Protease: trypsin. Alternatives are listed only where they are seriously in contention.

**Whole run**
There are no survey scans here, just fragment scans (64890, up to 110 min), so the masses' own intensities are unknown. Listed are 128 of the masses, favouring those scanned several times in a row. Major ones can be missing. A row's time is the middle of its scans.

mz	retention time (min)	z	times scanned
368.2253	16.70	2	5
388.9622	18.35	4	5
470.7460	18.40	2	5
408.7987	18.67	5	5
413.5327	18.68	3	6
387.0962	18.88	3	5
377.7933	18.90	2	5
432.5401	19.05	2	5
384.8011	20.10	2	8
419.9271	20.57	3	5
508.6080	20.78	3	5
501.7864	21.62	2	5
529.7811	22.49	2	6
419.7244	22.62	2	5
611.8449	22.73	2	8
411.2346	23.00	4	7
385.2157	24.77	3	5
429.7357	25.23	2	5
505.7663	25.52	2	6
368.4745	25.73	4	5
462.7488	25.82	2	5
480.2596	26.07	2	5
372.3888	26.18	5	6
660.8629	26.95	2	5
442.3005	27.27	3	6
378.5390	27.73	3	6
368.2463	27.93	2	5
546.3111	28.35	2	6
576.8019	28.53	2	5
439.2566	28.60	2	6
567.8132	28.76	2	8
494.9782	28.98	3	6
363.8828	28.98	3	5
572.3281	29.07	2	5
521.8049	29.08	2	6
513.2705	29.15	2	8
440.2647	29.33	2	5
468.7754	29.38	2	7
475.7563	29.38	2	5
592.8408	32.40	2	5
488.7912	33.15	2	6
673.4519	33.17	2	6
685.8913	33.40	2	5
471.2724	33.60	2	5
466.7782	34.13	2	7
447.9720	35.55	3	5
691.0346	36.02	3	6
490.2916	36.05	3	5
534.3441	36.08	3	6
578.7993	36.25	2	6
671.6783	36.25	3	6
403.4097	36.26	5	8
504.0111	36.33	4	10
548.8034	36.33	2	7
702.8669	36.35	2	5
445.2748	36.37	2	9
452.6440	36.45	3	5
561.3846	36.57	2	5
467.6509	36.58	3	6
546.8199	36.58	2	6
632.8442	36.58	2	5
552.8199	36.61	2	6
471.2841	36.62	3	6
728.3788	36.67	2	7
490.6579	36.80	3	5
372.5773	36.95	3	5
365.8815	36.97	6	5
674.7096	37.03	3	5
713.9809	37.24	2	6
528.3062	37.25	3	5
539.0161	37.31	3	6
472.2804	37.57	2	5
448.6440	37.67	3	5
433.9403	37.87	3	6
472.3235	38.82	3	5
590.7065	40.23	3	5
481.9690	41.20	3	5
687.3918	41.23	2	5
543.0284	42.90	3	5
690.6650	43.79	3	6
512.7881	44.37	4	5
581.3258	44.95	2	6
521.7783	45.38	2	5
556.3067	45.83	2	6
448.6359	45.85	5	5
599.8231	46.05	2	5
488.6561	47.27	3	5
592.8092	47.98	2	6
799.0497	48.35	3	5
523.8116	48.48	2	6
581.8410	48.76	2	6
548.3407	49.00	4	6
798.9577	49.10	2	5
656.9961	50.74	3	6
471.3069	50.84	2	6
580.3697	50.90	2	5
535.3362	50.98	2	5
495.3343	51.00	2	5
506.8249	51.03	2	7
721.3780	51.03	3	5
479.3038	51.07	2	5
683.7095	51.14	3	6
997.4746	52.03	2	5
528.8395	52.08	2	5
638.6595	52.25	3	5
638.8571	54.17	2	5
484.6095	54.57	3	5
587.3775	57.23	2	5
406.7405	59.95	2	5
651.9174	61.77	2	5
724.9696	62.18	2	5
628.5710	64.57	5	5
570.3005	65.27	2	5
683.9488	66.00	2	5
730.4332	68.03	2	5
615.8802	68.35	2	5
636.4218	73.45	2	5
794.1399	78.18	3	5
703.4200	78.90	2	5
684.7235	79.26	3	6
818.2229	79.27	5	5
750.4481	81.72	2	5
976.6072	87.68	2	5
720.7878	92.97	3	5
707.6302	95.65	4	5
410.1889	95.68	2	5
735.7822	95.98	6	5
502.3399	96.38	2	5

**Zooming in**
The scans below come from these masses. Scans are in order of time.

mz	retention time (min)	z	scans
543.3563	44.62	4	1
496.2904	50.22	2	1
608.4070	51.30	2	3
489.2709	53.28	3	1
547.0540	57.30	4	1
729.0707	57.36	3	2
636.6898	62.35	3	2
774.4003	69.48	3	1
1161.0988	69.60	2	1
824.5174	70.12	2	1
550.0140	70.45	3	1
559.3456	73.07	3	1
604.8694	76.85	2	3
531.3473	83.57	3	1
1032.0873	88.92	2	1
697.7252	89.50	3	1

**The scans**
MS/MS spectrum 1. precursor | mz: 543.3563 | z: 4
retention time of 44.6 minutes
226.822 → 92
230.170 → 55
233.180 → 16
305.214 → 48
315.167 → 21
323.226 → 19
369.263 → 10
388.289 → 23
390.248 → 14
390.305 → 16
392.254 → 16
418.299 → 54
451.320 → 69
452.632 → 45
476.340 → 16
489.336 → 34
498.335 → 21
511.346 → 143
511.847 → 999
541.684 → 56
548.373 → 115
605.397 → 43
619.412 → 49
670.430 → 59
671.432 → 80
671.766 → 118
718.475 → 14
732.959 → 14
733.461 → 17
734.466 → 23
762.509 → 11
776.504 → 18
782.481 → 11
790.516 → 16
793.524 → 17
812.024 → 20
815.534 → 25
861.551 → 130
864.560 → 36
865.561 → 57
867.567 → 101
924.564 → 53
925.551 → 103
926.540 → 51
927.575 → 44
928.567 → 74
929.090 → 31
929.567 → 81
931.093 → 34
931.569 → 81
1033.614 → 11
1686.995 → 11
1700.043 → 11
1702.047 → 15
Peak annotations: y1 +K(tmtpro) 451.320, y2 +P 548.373, y3 +A 619.412, y4 +V 718.475, y5 +P 815.534, b1^2+ +(tmtpro)-K(tmtpro) 369.263, b4^3+ +GK(tmtpro)E 452.632, b6^2+ +PV 776.504, b7^2+ +A 812.024, b7^3+ 541.684, intact tag 305.214
Candidate peptides:
#1 (tmtpro)-K(tmtpro)GK(tmtpro)EPVAPK(tmtpro) - probable, 90%

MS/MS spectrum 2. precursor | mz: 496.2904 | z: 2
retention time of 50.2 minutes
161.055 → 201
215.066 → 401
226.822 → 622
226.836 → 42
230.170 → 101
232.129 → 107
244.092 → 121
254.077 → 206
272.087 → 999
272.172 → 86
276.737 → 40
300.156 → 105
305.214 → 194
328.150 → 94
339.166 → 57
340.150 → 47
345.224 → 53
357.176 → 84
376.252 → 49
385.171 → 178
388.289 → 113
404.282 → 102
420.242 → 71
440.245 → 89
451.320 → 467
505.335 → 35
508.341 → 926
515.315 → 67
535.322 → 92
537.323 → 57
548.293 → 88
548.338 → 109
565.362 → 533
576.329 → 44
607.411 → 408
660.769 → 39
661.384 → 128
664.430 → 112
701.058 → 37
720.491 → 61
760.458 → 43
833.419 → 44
Peak annotations: none made
Candidate peptides: unidentified

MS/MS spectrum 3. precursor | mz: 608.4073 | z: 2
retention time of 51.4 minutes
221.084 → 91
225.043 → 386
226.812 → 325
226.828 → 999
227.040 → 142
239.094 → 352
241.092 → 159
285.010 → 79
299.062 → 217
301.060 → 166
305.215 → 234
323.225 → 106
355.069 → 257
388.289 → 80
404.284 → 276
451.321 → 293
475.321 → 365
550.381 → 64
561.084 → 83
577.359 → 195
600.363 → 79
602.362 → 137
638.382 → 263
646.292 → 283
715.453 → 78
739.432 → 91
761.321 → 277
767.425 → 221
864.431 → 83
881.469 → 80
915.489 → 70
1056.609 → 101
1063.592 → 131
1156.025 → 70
Peak annotations: none made
Candidate peptides: none found

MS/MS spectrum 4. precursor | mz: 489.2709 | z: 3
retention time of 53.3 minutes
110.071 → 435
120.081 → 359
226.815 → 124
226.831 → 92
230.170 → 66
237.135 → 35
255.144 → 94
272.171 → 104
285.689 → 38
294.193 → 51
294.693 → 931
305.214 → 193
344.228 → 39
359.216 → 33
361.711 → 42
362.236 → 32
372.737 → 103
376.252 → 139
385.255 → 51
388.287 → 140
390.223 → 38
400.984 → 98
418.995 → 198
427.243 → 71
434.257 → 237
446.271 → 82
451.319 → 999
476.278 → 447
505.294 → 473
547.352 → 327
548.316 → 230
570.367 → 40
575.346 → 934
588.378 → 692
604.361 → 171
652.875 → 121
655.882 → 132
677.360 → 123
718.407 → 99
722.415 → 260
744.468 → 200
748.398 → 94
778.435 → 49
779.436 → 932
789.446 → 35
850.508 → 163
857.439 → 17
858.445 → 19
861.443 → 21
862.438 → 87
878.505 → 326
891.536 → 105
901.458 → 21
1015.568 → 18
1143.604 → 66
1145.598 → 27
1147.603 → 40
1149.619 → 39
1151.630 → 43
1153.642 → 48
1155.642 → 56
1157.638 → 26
Peak annotations: y2 +PR 272.171, y3 +I 385.255, y4 +Y 548.316, y5 +E 677.360, y6 +A 748.398, y7 +N 862.438, b1 +(tmtpro)-E 434.257, b2 +A 505.294, b3 +V 604.361, b4 +N 718.407, b5 +A 789.446, y2-NH3 255.144, b6-NH3 901.458, intact tag 305.214
Candidate peptides:
#1 (tmtpro)-EAVNAEYIPR - secure, 99%
Looks chimeric with: (tmtpro)-GGGVFGVHK(tmtpro), charge 3, m/z 489.30; its peaks: y1 451.319, b3 476.278, b4 575.346, y2 588.378, b5 722.415, y4 744.468, b6 779.436, b7 878.505, y5 891.536, b8 1015.568

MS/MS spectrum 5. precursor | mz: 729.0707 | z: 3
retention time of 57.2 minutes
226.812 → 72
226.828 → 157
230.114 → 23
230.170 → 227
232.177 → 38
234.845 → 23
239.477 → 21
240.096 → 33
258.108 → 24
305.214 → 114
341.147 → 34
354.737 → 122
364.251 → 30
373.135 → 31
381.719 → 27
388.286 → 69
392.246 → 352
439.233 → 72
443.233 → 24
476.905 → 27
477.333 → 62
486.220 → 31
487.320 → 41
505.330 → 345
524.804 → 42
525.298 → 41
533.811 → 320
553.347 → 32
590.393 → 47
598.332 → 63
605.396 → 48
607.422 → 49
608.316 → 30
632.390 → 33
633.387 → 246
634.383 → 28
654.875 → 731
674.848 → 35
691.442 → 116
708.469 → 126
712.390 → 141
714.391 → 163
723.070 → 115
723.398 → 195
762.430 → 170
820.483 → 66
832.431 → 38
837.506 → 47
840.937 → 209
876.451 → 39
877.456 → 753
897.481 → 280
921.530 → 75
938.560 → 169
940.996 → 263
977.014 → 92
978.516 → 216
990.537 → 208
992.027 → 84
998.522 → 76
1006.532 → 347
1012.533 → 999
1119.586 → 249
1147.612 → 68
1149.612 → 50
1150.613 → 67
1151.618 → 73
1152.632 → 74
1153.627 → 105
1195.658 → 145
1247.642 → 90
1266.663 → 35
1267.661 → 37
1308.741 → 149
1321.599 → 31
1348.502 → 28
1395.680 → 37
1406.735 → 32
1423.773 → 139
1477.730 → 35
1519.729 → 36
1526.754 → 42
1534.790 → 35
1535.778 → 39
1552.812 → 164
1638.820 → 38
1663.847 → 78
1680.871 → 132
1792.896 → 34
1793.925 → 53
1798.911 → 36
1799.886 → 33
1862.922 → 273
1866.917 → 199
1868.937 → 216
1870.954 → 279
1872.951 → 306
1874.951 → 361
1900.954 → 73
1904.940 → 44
Peak annotations: y2 +K(tmtpro)R 607.422, y3 +T 708.469, y3^2+ 354.737, y4 +E 837.506, y5 +T 938.560, y6^2+ +Q 533.811, y7 +E 1195.658, y7^2+ 598.332, y8 +L 1308.741, y8^2+ 654.875, y9 +D 1423.773, y9^2+ 712.390, y10 +E 1552.812, y11 +Q 1680.871, y11^2+ 840.937, y12^2+ +I 897.481, b1 +(tmtpro)-S 392.246, b2 +I 505.330, b3 +Q 633.387, b4 +E 762.430, b5 +D 877.456, b6 +L 990.537, b7 +E 1119.586, b8 +Q 1247.642, b10 +TE 1477.730, y2-NH3 590.393, y3-NH3 691.442, y4-NH3 820.483, y5-NH3 921.530, y6-H2O^2+ 524.804, y6-NH3^2+ 525.298, y9-NH3 1406.735, y10-H2O 1534.790, y10-NH3 1535.778, y11-NH3 1663.847, y11-NH3^2+ 832.431, b2-H2O 487.320, a1 364.251, a2 477.333, a3 605.396, precursor-H2O^3+ 723.070, precursor-NH3^3+ 723.398, internal QT 230.114, internal QE-H2O 240.096, internal QE 258.108, internal QED 373.135, internal IQED 486.220, intact tag 305.214
Candidate peptides:
#1 (tmtpro)-SIQEDLEQTETK(tmtpro)R - secure, 99%

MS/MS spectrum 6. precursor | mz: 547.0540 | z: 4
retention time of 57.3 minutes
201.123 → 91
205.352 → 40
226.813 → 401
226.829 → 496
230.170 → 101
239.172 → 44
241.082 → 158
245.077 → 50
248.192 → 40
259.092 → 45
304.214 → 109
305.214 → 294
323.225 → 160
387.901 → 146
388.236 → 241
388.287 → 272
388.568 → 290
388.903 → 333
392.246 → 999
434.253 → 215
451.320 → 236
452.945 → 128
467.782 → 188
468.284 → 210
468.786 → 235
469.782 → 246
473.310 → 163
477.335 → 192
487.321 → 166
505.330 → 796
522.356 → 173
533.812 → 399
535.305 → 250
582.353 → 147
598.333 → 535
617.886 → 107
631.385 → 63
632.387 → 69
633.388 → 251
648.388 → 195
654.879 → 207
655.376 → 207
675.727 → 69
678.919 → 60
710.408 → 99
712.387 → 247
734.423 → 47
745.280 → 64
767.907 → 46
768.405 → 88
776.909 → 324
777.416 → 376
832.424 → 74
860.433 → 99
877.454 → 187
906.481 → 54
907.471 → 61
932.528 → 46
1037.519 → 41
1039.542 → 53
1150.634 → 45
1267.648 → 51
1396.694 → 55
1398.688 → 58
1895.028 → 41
The same neutral mass as scan 5, in a different charge state and at about the same time. The peaks in common include scan 5's b1, b2, b3, b5, y6^2+, y7^2+, y8^2+ and y9^2+.
Peak annotations: y2^2+ +K(tmtpro)R 304.214, y5^2+ +TET 469.782, y6^2+ +Q 533.812, y7^2+ +E 598.333, y8^2+ +L 654.879, y9^2+ +D 712.387, y10^2+ +E 776.909, b1 +(tmtpro)-S 392.246, b2 +I 505.330, b3 +Q 633.388, b5 +ED 877.454, y10-H2O^2+ 767.907, y11-NH3^2+ 832.424, b2-H2O 487.321, b5-NH3 860.433, a2 477.335, internal ED 245.077, intact tag 305.214, y8^2+ iso1 655.376, y10^2+ iso1 777.416
Candidate peptides:
#1 (tmtpro)-SIQEDLEQTETK(tmtpro)R - secure, 99%

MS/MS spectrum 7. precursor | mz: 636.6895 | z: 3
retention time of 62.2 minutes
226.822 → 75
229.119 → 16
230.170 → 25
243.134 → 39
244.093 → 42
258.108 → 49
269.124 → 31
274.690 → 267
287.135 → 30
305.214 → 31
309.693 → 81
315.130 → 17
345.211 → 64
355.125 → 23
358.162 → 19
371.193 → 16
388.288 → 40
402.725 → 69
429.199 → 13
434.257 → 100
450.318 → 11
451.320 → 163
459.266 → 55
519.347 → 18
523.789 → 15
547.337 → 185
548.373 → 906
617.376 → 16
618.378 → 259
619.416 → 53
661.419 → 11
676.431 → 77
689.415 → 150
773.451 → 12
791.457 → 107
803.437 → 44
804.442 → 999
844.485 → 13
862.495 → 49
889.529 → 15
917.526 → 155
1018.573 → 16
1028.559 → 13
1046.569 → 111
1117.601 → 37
Peak annotations: none made
Candidate peptides: no peptide assigned

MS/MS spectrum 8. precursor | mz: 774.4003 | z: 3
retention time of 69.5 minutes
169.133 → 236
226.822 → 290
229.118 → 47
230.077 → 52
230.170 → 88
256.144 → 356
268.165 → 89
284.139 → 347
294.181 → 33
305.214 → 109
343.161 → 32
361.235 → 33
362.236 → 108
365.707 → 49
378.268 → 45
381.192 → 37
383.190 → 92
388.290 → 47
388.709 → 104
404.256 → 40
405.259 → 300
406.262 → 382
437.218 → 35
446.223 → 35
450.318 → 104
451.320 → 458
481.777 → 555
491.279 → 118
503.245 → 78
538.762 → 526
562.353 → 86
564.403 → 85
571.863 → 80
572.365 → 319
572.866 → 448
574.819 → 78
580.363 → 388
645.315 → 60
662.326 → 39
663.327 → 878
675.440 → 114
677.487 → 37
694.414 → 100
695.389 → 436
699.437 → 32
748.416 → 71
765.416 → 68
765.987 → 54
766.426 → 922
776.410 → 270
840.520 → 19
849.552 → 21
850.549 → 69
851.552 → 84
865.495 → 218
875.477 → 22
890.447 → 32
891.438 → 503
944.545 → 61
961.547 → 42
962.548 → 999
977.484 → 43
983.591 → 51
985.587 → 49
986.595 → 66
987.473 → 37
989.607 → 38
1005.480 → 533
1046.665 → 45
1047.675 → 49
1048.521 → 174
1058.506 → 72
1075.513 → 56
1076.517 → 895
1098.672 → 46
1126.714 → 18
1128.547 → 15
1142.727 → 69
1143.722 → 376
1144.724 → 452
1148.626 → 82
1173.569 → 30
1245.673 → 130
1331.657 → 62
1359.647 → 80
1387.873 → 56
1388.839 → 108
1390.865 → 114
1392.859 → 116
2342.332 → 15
Peak annotations: y1 +K(tmtpro) 451.320, y2 +E 580.363, y3 +D 695.389, y4 +A 766.426, y5 +V 865.495, y6 +P 962.548, y6^2+ 481.777, y7 +W 1148.626, y7^2+ 574.819, y8 +P 1245.673, b1 +(tmtpro)-G 362.236, b2 +E 491.279, b4 +GD 663.327, b5 +I 776.410, b6 +D 891.438, b7 +N 1005.480, b8 +A 1076.517, b9 +P 1173.569, b10 +W 1359.647, y2-H2O 562.353, y4-H2O 748.416, y6-H2O 944.545, b4-H2O 645.315, b7-H2O 987.473, b8-H2O 1058.506, a7 977.484, a8 1048.521, a10 1331.657, internal DI 229.118, internal DN 230.077, internal PW-CO 256.144, internal PVA 268.165, internal PW 284.139, internal IDN 343.161, internal PWP 381.192, internal PVAD 383.190, intact tag 305.214
Candidate peptides:
#1 (tmtpro)-GEGDIDNAPWPVADEK(tmtpro) - secure, 99%

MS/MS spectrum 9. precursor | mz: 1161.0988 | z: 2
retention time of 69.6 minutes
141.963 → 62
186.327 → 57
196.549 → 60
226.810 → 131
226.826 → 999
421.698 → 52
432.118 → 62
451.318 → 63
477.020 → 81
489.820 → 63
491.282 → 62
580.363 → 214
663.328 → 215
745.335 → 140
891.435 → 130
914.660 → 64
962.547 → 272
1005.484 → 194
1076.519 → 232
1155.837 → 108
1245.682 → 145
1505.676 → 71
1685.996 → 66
Same neutral mass as scan 8, at another charge and at about the same time. Recurring here: scan 8's b4, b6, b7, b8, y1, y2, y6 and y8.
Peak annotations: y1 +K(tmtpro) 451.318, y2 +E 580.363, y6 962.547, y8 +PW 1245.682, b2 +(tmtpro)-GE 491.282, b4 +GD 663.328, b6 +ID 891.435, b7 +N 1005.484, b8 +A 1076.519
Candidate peptides:
#1 (tmtpro)-GEGDIDNAPWPVADEK(tmtpro) - secure, 99%

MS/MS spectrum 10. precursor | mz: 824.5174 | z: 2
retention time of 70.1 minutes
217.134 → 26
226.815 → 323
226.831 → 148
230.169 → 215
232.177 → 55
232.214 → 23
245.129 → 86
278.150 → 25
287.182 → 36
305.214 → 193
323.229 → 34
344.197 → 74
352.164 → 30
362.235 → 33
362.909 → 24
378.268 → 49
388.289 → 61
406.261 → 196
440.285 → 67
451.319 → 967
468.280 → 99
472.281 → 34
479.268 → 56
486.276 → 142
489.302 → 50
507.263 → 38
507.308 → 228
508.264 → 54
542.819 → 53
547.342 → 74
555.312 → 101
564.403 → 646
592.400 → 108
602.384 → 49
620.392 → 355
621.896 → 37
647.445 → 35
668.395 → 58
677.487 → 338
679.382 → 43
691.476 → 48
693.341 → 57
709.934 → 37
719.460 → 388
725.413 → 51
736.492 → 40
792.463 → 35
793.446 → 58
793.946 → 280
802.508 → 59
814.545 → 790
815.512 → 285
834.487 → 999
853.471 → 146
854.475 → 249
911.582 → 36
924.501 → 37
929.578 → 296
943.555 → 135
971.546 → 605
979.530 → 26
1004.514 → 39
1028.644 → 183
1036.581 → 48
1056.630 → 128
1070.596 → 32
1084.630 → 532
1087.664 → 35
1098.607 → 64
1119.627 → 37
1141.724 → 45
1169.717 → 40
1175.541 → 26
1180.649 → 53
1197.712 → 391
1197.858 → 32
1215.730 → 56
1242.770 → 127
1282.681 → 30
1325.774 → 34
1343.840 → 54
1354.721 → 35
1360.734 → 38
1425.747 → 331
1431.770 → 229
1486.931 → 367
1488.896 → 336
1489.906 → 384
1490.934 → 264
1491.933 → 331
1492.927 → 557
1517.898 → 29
Peak annotations: y1 +K(tmtpro) 451.319, y2 +I 564.403, y3 +L 677.487, y4 +H 814.545, y5 +D 929.578, y6 +V 1028.644, y7 +L 1141.724, y8 +T 1242.770, b1 +(tmtpro)-T 406.261, b2 +T 507.308, b3 +L 620.392, b4 +V 719.460, b5 +D 834.487, b6 +H 971.546, b6^2+ 486.276, b7 +L 1084.630, b7^2+ 542.819, b8 +I 1197.712, b2-H2O 489.302, b3-H2O 602.384, a1 378.268, a3 592.400, a6 943.555, a7 1056.630, a8 1169.717, precursor-H2O^2+ 815.512, internal VDH 352.164, intact tag 305.214
Candidate peptides:
#1 (tmtpro)-TTLVDHLIK(tmtpro) - secure, 99%

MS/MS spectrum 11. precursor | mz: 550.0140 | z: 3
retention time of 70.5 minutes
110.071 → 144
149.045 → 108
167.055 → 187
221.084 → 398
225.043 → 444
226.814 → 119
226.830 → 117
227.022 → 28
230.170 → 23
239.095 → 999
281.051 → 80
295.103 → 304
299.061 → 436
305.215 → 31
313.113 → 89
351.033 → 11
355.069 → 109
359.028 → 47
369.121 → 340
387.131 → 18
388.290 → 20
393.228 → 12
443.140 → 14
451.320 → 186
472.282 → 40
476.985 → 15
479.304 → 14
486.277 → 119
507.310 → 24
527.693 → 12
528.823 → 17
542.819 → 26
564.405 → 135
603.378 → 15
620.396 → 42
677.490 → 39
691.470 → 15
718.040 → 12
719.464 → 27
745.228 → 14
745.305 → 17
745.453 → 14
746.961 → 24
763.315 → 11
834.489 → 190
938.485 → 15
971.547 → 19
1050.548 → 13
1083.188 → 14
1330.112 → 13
Same neutral mass as scan 10, in a different charge state and at about the same time. The peaks in common include that scan's b4, b5, b6, b6^2+, b7^2+, y1, y2 and y3.
Peak annotations: y1 +K(tmtpro) 451.320, y2 +I 564.405, y3 +L 677.490, b2 +(tmtpro)-TT 507.310, b3 +L 620.396, b4 +V 719.464, b5 +D 834.489, b6 +H 971.547, b6^2+ 486.277, b7^2+ +L 542.819, a4 691.470, Imm-H 110.071, intact tag 305.215
Candidate peptides:
#1 (tmtpro)-TTLVDHLIK(tmtpro) - secure, 99%

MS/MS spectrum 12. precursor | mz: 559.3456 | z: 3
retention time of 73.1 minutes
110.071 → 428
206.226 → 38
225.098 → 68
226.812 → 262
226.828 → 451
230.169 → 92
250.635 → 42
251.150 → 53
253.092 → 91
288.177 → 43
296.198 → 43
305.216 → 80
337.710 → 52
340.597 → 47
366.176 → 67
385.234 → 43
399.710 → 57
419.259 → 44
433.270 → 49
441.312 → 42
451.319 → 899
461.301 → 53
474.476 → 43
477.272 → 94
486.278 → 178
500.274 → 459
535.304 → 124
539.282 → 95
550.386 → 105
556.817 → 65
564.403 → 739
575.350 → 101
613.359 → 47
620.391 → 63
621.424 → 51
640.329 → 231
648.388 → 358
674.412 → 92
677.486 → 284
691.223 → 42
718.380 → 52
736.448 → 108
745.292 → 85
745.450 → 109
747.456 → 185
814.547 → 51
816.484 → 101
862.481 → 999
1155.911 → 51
Peak annotations: y1 +K(tmtpro) 451.319, y2 +I 564.403, y3 +L 677.486, y4 +H 814.547, b2 +(tmtpro)-T(fo)T 535.304, b3 +L 648.388, b4 +V 747.456, b5 +D 862.481, b6^2+ +H 500.274, b7^2+ +L 556.817, b8^2+ +I 613.359, a3 620.391, internal DH-CO 225.098, internal HL 251.150, internal DH 253.092, internal DHL 366.176, Imm-H 110.071, intact tag 305.216
Candidate peptides:
#1 (tmtpro)-T(fo)TLVDHLIK(tmtpro) - uncertain, 45%
#2 (tmtpro)-TT(fo)LVDHLIK(tmtpro) - uncertain, 45%

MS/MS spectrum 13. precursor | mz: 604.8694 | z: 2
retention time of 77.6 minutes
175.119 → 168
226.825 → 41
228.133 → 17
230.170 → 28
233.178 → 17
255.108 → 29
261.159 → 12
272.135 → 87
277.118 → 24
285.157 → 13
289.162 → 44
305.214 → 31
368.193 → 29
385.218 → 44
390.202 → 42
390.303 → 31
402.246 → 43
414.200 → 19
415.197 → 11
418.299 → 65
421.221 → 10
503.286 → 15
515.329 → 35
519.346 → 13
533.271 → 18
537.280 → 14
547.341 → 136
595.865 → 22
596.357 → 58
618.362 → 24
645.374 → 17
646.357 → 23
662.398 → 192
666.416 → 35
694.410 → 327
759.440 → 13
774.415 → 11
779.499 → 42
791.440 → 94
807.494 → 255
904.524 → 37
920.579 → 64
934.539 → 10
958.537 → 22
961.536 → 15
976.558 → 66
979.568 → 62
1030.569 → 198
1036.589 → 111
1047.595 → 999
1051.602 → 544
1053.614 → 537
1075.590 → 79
Peak annotations: y1 +R 175.119, y2 +N 289.162, y3 +I 402.246, y4 +I 515.329, y5 +F 662.398, y6 +E 791.440, b1 +(tmtpro)-L 418.299, b2 +E 547.341, b3 +F 694.410, b4 +I 807.494, b5 +I 920.579, y2-NH3 272.135, y3-NH3 385.218, y5-NH3 645.374, y6-NH3 774.415, a1 390.303, a2 519.346, a3 666.416, a4 779.499, precursor-H2O^2+ 595.865, precursor-NH3^2+ 596.357, internal EFI 390.202, internal EFII 503.286, intact tag 305.214
Candidate peptides:
#1 (tmtpro)-LEFIINR - secure, 99%

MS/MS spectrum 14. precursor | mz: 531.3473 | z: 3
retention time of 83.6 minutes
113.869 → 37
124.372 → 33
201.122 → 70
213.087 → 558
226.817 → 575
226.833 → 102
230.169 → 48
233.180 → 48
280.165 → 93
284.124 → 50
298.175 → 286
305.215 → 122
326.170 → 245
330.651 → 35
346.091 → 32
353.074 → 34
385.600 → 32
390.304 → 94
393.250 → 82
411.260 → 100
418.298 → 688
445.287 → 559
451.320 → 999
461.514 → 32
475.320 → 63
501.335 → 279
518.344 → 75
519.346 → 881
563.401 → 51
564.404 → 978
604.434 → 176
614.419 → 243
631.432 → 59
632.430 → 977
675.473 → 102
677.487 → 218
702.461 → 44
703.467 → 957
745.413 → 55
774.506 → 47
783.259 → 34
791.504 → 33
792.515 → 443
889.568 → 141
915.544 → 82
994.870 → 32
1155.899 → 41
Peak annotations: y1 +K(tmtpro) 451.320, y2 +L 564.404, y3 +L 677.487, y4 +N(deam) 792.515, y5 +P 889.568, y5^2+ 445.287, b1 +(tmtpro)-L 418.298, b2 +T 519.346, b3 +I 632.430, b4 +A 703.467, b6 +PN(deam) 915.544, y4-H2O 774.506, b2-H2O 501.335, b3-H2O 614.419, a1 390.304, a3 604.434, a4 675.473, internal PN(deam) 213.087, internal APN(deam) 284.124, internal PN(deam)L 326.170, intact tag 305.215
Candidate peptides:
#1 (tmtpro)-LTIAPN(deam)LLK(tmtpro) - secure, 99%

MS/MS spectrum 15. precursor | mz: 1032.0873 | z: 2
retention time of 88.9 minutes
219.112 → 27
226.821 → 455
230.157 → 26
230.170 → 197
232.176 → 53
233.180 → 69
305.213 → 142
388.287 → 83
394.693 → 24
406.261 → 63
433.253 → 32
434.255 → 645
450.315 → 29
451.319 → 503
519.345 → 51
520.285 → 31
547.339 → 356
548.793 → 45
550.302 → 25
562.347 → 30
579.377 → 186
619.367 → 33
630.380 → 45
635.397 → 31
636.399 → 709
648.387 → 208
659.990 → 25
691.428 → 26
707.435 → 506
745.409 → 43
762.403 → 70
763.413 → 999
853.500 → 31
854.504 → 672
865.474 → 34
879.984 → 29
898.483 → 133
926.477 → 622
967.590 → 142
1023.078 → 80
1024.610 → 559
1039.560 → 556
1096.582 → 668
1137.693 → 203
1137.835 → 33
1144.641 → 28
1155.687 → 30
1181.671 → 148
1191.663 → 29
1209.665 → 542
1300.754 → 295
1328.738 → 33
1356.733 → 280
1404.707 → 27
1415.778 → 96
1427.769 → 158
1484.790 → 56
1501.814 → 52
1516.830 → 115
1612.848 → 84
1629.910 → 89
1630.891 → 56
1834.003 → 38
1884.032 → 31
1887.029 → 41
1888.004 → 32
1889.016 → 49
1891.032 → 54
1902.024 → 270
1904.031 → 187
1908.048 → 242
Peak annotations: y1 +K(tmtpro) 451.319, y2 +Q 579.377, y3 +G 636.399, y4 +A 707.435, y5 +F 854.504, y6 +I 967.590, y7 +G 1024.610, y8 +L 1137.693, y9 +Y 1300.754, y10 +D 1415.778, y11 +T 1516.830, y12 +L 1629.910, b1 +(tmtpro)-E 434.255, b2 +L 547.339, b3 +T 648.387, b4 +D 763.413, b5 +Y 926.477, b6 +L 1039.560, b7 +G 1096.582, b8 +I 1209.665, b9 +F 1356.733, b10 +A 1427.769, b11 +G 1484.790, b12 +Q 1612.848, y2-NH3 562.347, y3-NH3 619.367, b3-H2O 630.380, b4-H2O 745.409, b8-H2O 1191.663, a1 406.261, a2 519.345, a5 898.483, a8 1181.671, a9 1328.738, precursor-H2O^2+ 1023.078, internal FA 219.112, intact tag 305.213
Candidate peptides:
#1 (tmtpro)-ELTDYLGIFAGQK(tmtpro) - secure, 99%

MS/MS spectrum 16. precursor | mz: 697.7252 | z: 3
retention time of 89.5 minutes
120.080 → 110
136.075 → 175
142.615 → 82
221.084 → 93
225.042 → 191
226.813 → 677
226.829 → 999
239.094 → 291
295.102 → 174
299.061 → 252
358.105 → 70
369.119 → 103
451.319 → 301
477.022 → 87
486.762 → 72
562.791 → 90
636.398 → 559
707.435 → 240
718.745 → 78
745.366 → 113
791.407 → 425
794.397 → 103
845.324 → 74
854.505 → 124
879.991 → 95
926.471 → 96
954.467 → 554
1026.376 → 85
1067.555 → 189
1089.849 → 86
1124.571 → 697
Relative to scan 15, this peptide measures about 27.99 Da heavier. Shared peaks include scan 15's y1, y3, y4 and y5. Moved by the same mass: that scan's b4 to 791.407, b5 to 954.467, b6 to 1067.555, b7 to 1124.571.
Peak annotations: y1 +K(tmtpro) 451.319, y3 +GQ 636.398, y4 +A 707.435, y5 +F 854.505, b4 791.407, b5 +Y 954.467, b6 +L 1067.555, b7 +G 1124.571, a5 926.471, Imm-F 120.080, Imm-Y 136.075
Candidate peptides:
#1 (tmtpro)-ELT(fo)DYLGIFAGQK(tmtpro) - probable, 85%

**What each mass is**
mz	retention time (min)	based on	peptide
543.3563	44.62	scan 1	(tmtpro)-K(tmtpro)GK(tmtpro)EPVAPK(tmtpro)
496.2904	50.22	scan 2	unassigned
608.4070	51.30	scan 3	unassigned
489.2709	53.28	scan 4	(tmtpro)-EAVNAEYIPR
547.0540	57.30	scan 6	(tmtpro)-SIQEDLEQTETK(tmtpro)R
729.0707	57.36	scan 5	(tmtpro)-SIQEDLEQTETK(tmtpro)R
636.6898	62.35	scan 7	unassigned
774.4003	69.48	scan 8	(tmtpro)-GEGDIDNAPWPVADEK(tmtpro)
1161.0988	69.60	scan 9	(tmtpro)-GEGDIDNAPWPVADEK(tmtpro)
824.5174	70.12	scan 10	(tmtpro)-TTLVDHLIK(tmtpro)
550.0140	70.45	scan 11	(tmtpro)-TTLVDHLIK(tmtpro)
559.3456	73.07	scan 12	(tmtpro)-T(fo)TLVDHLIK(tmtpro) (site uncertain)
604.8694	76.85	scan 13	(tmtpro)-LEFIINR
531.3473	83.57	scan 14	(tmtpro)-LTIAPN(deam)LLK(tmtpro)
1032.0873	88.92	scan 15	(tmtpro)-ELTDYLGIFAGQK(tmtpro)
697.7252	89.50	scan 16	(tmtpro)-ELT(fo)DYLGIFAGQK(tmtpro)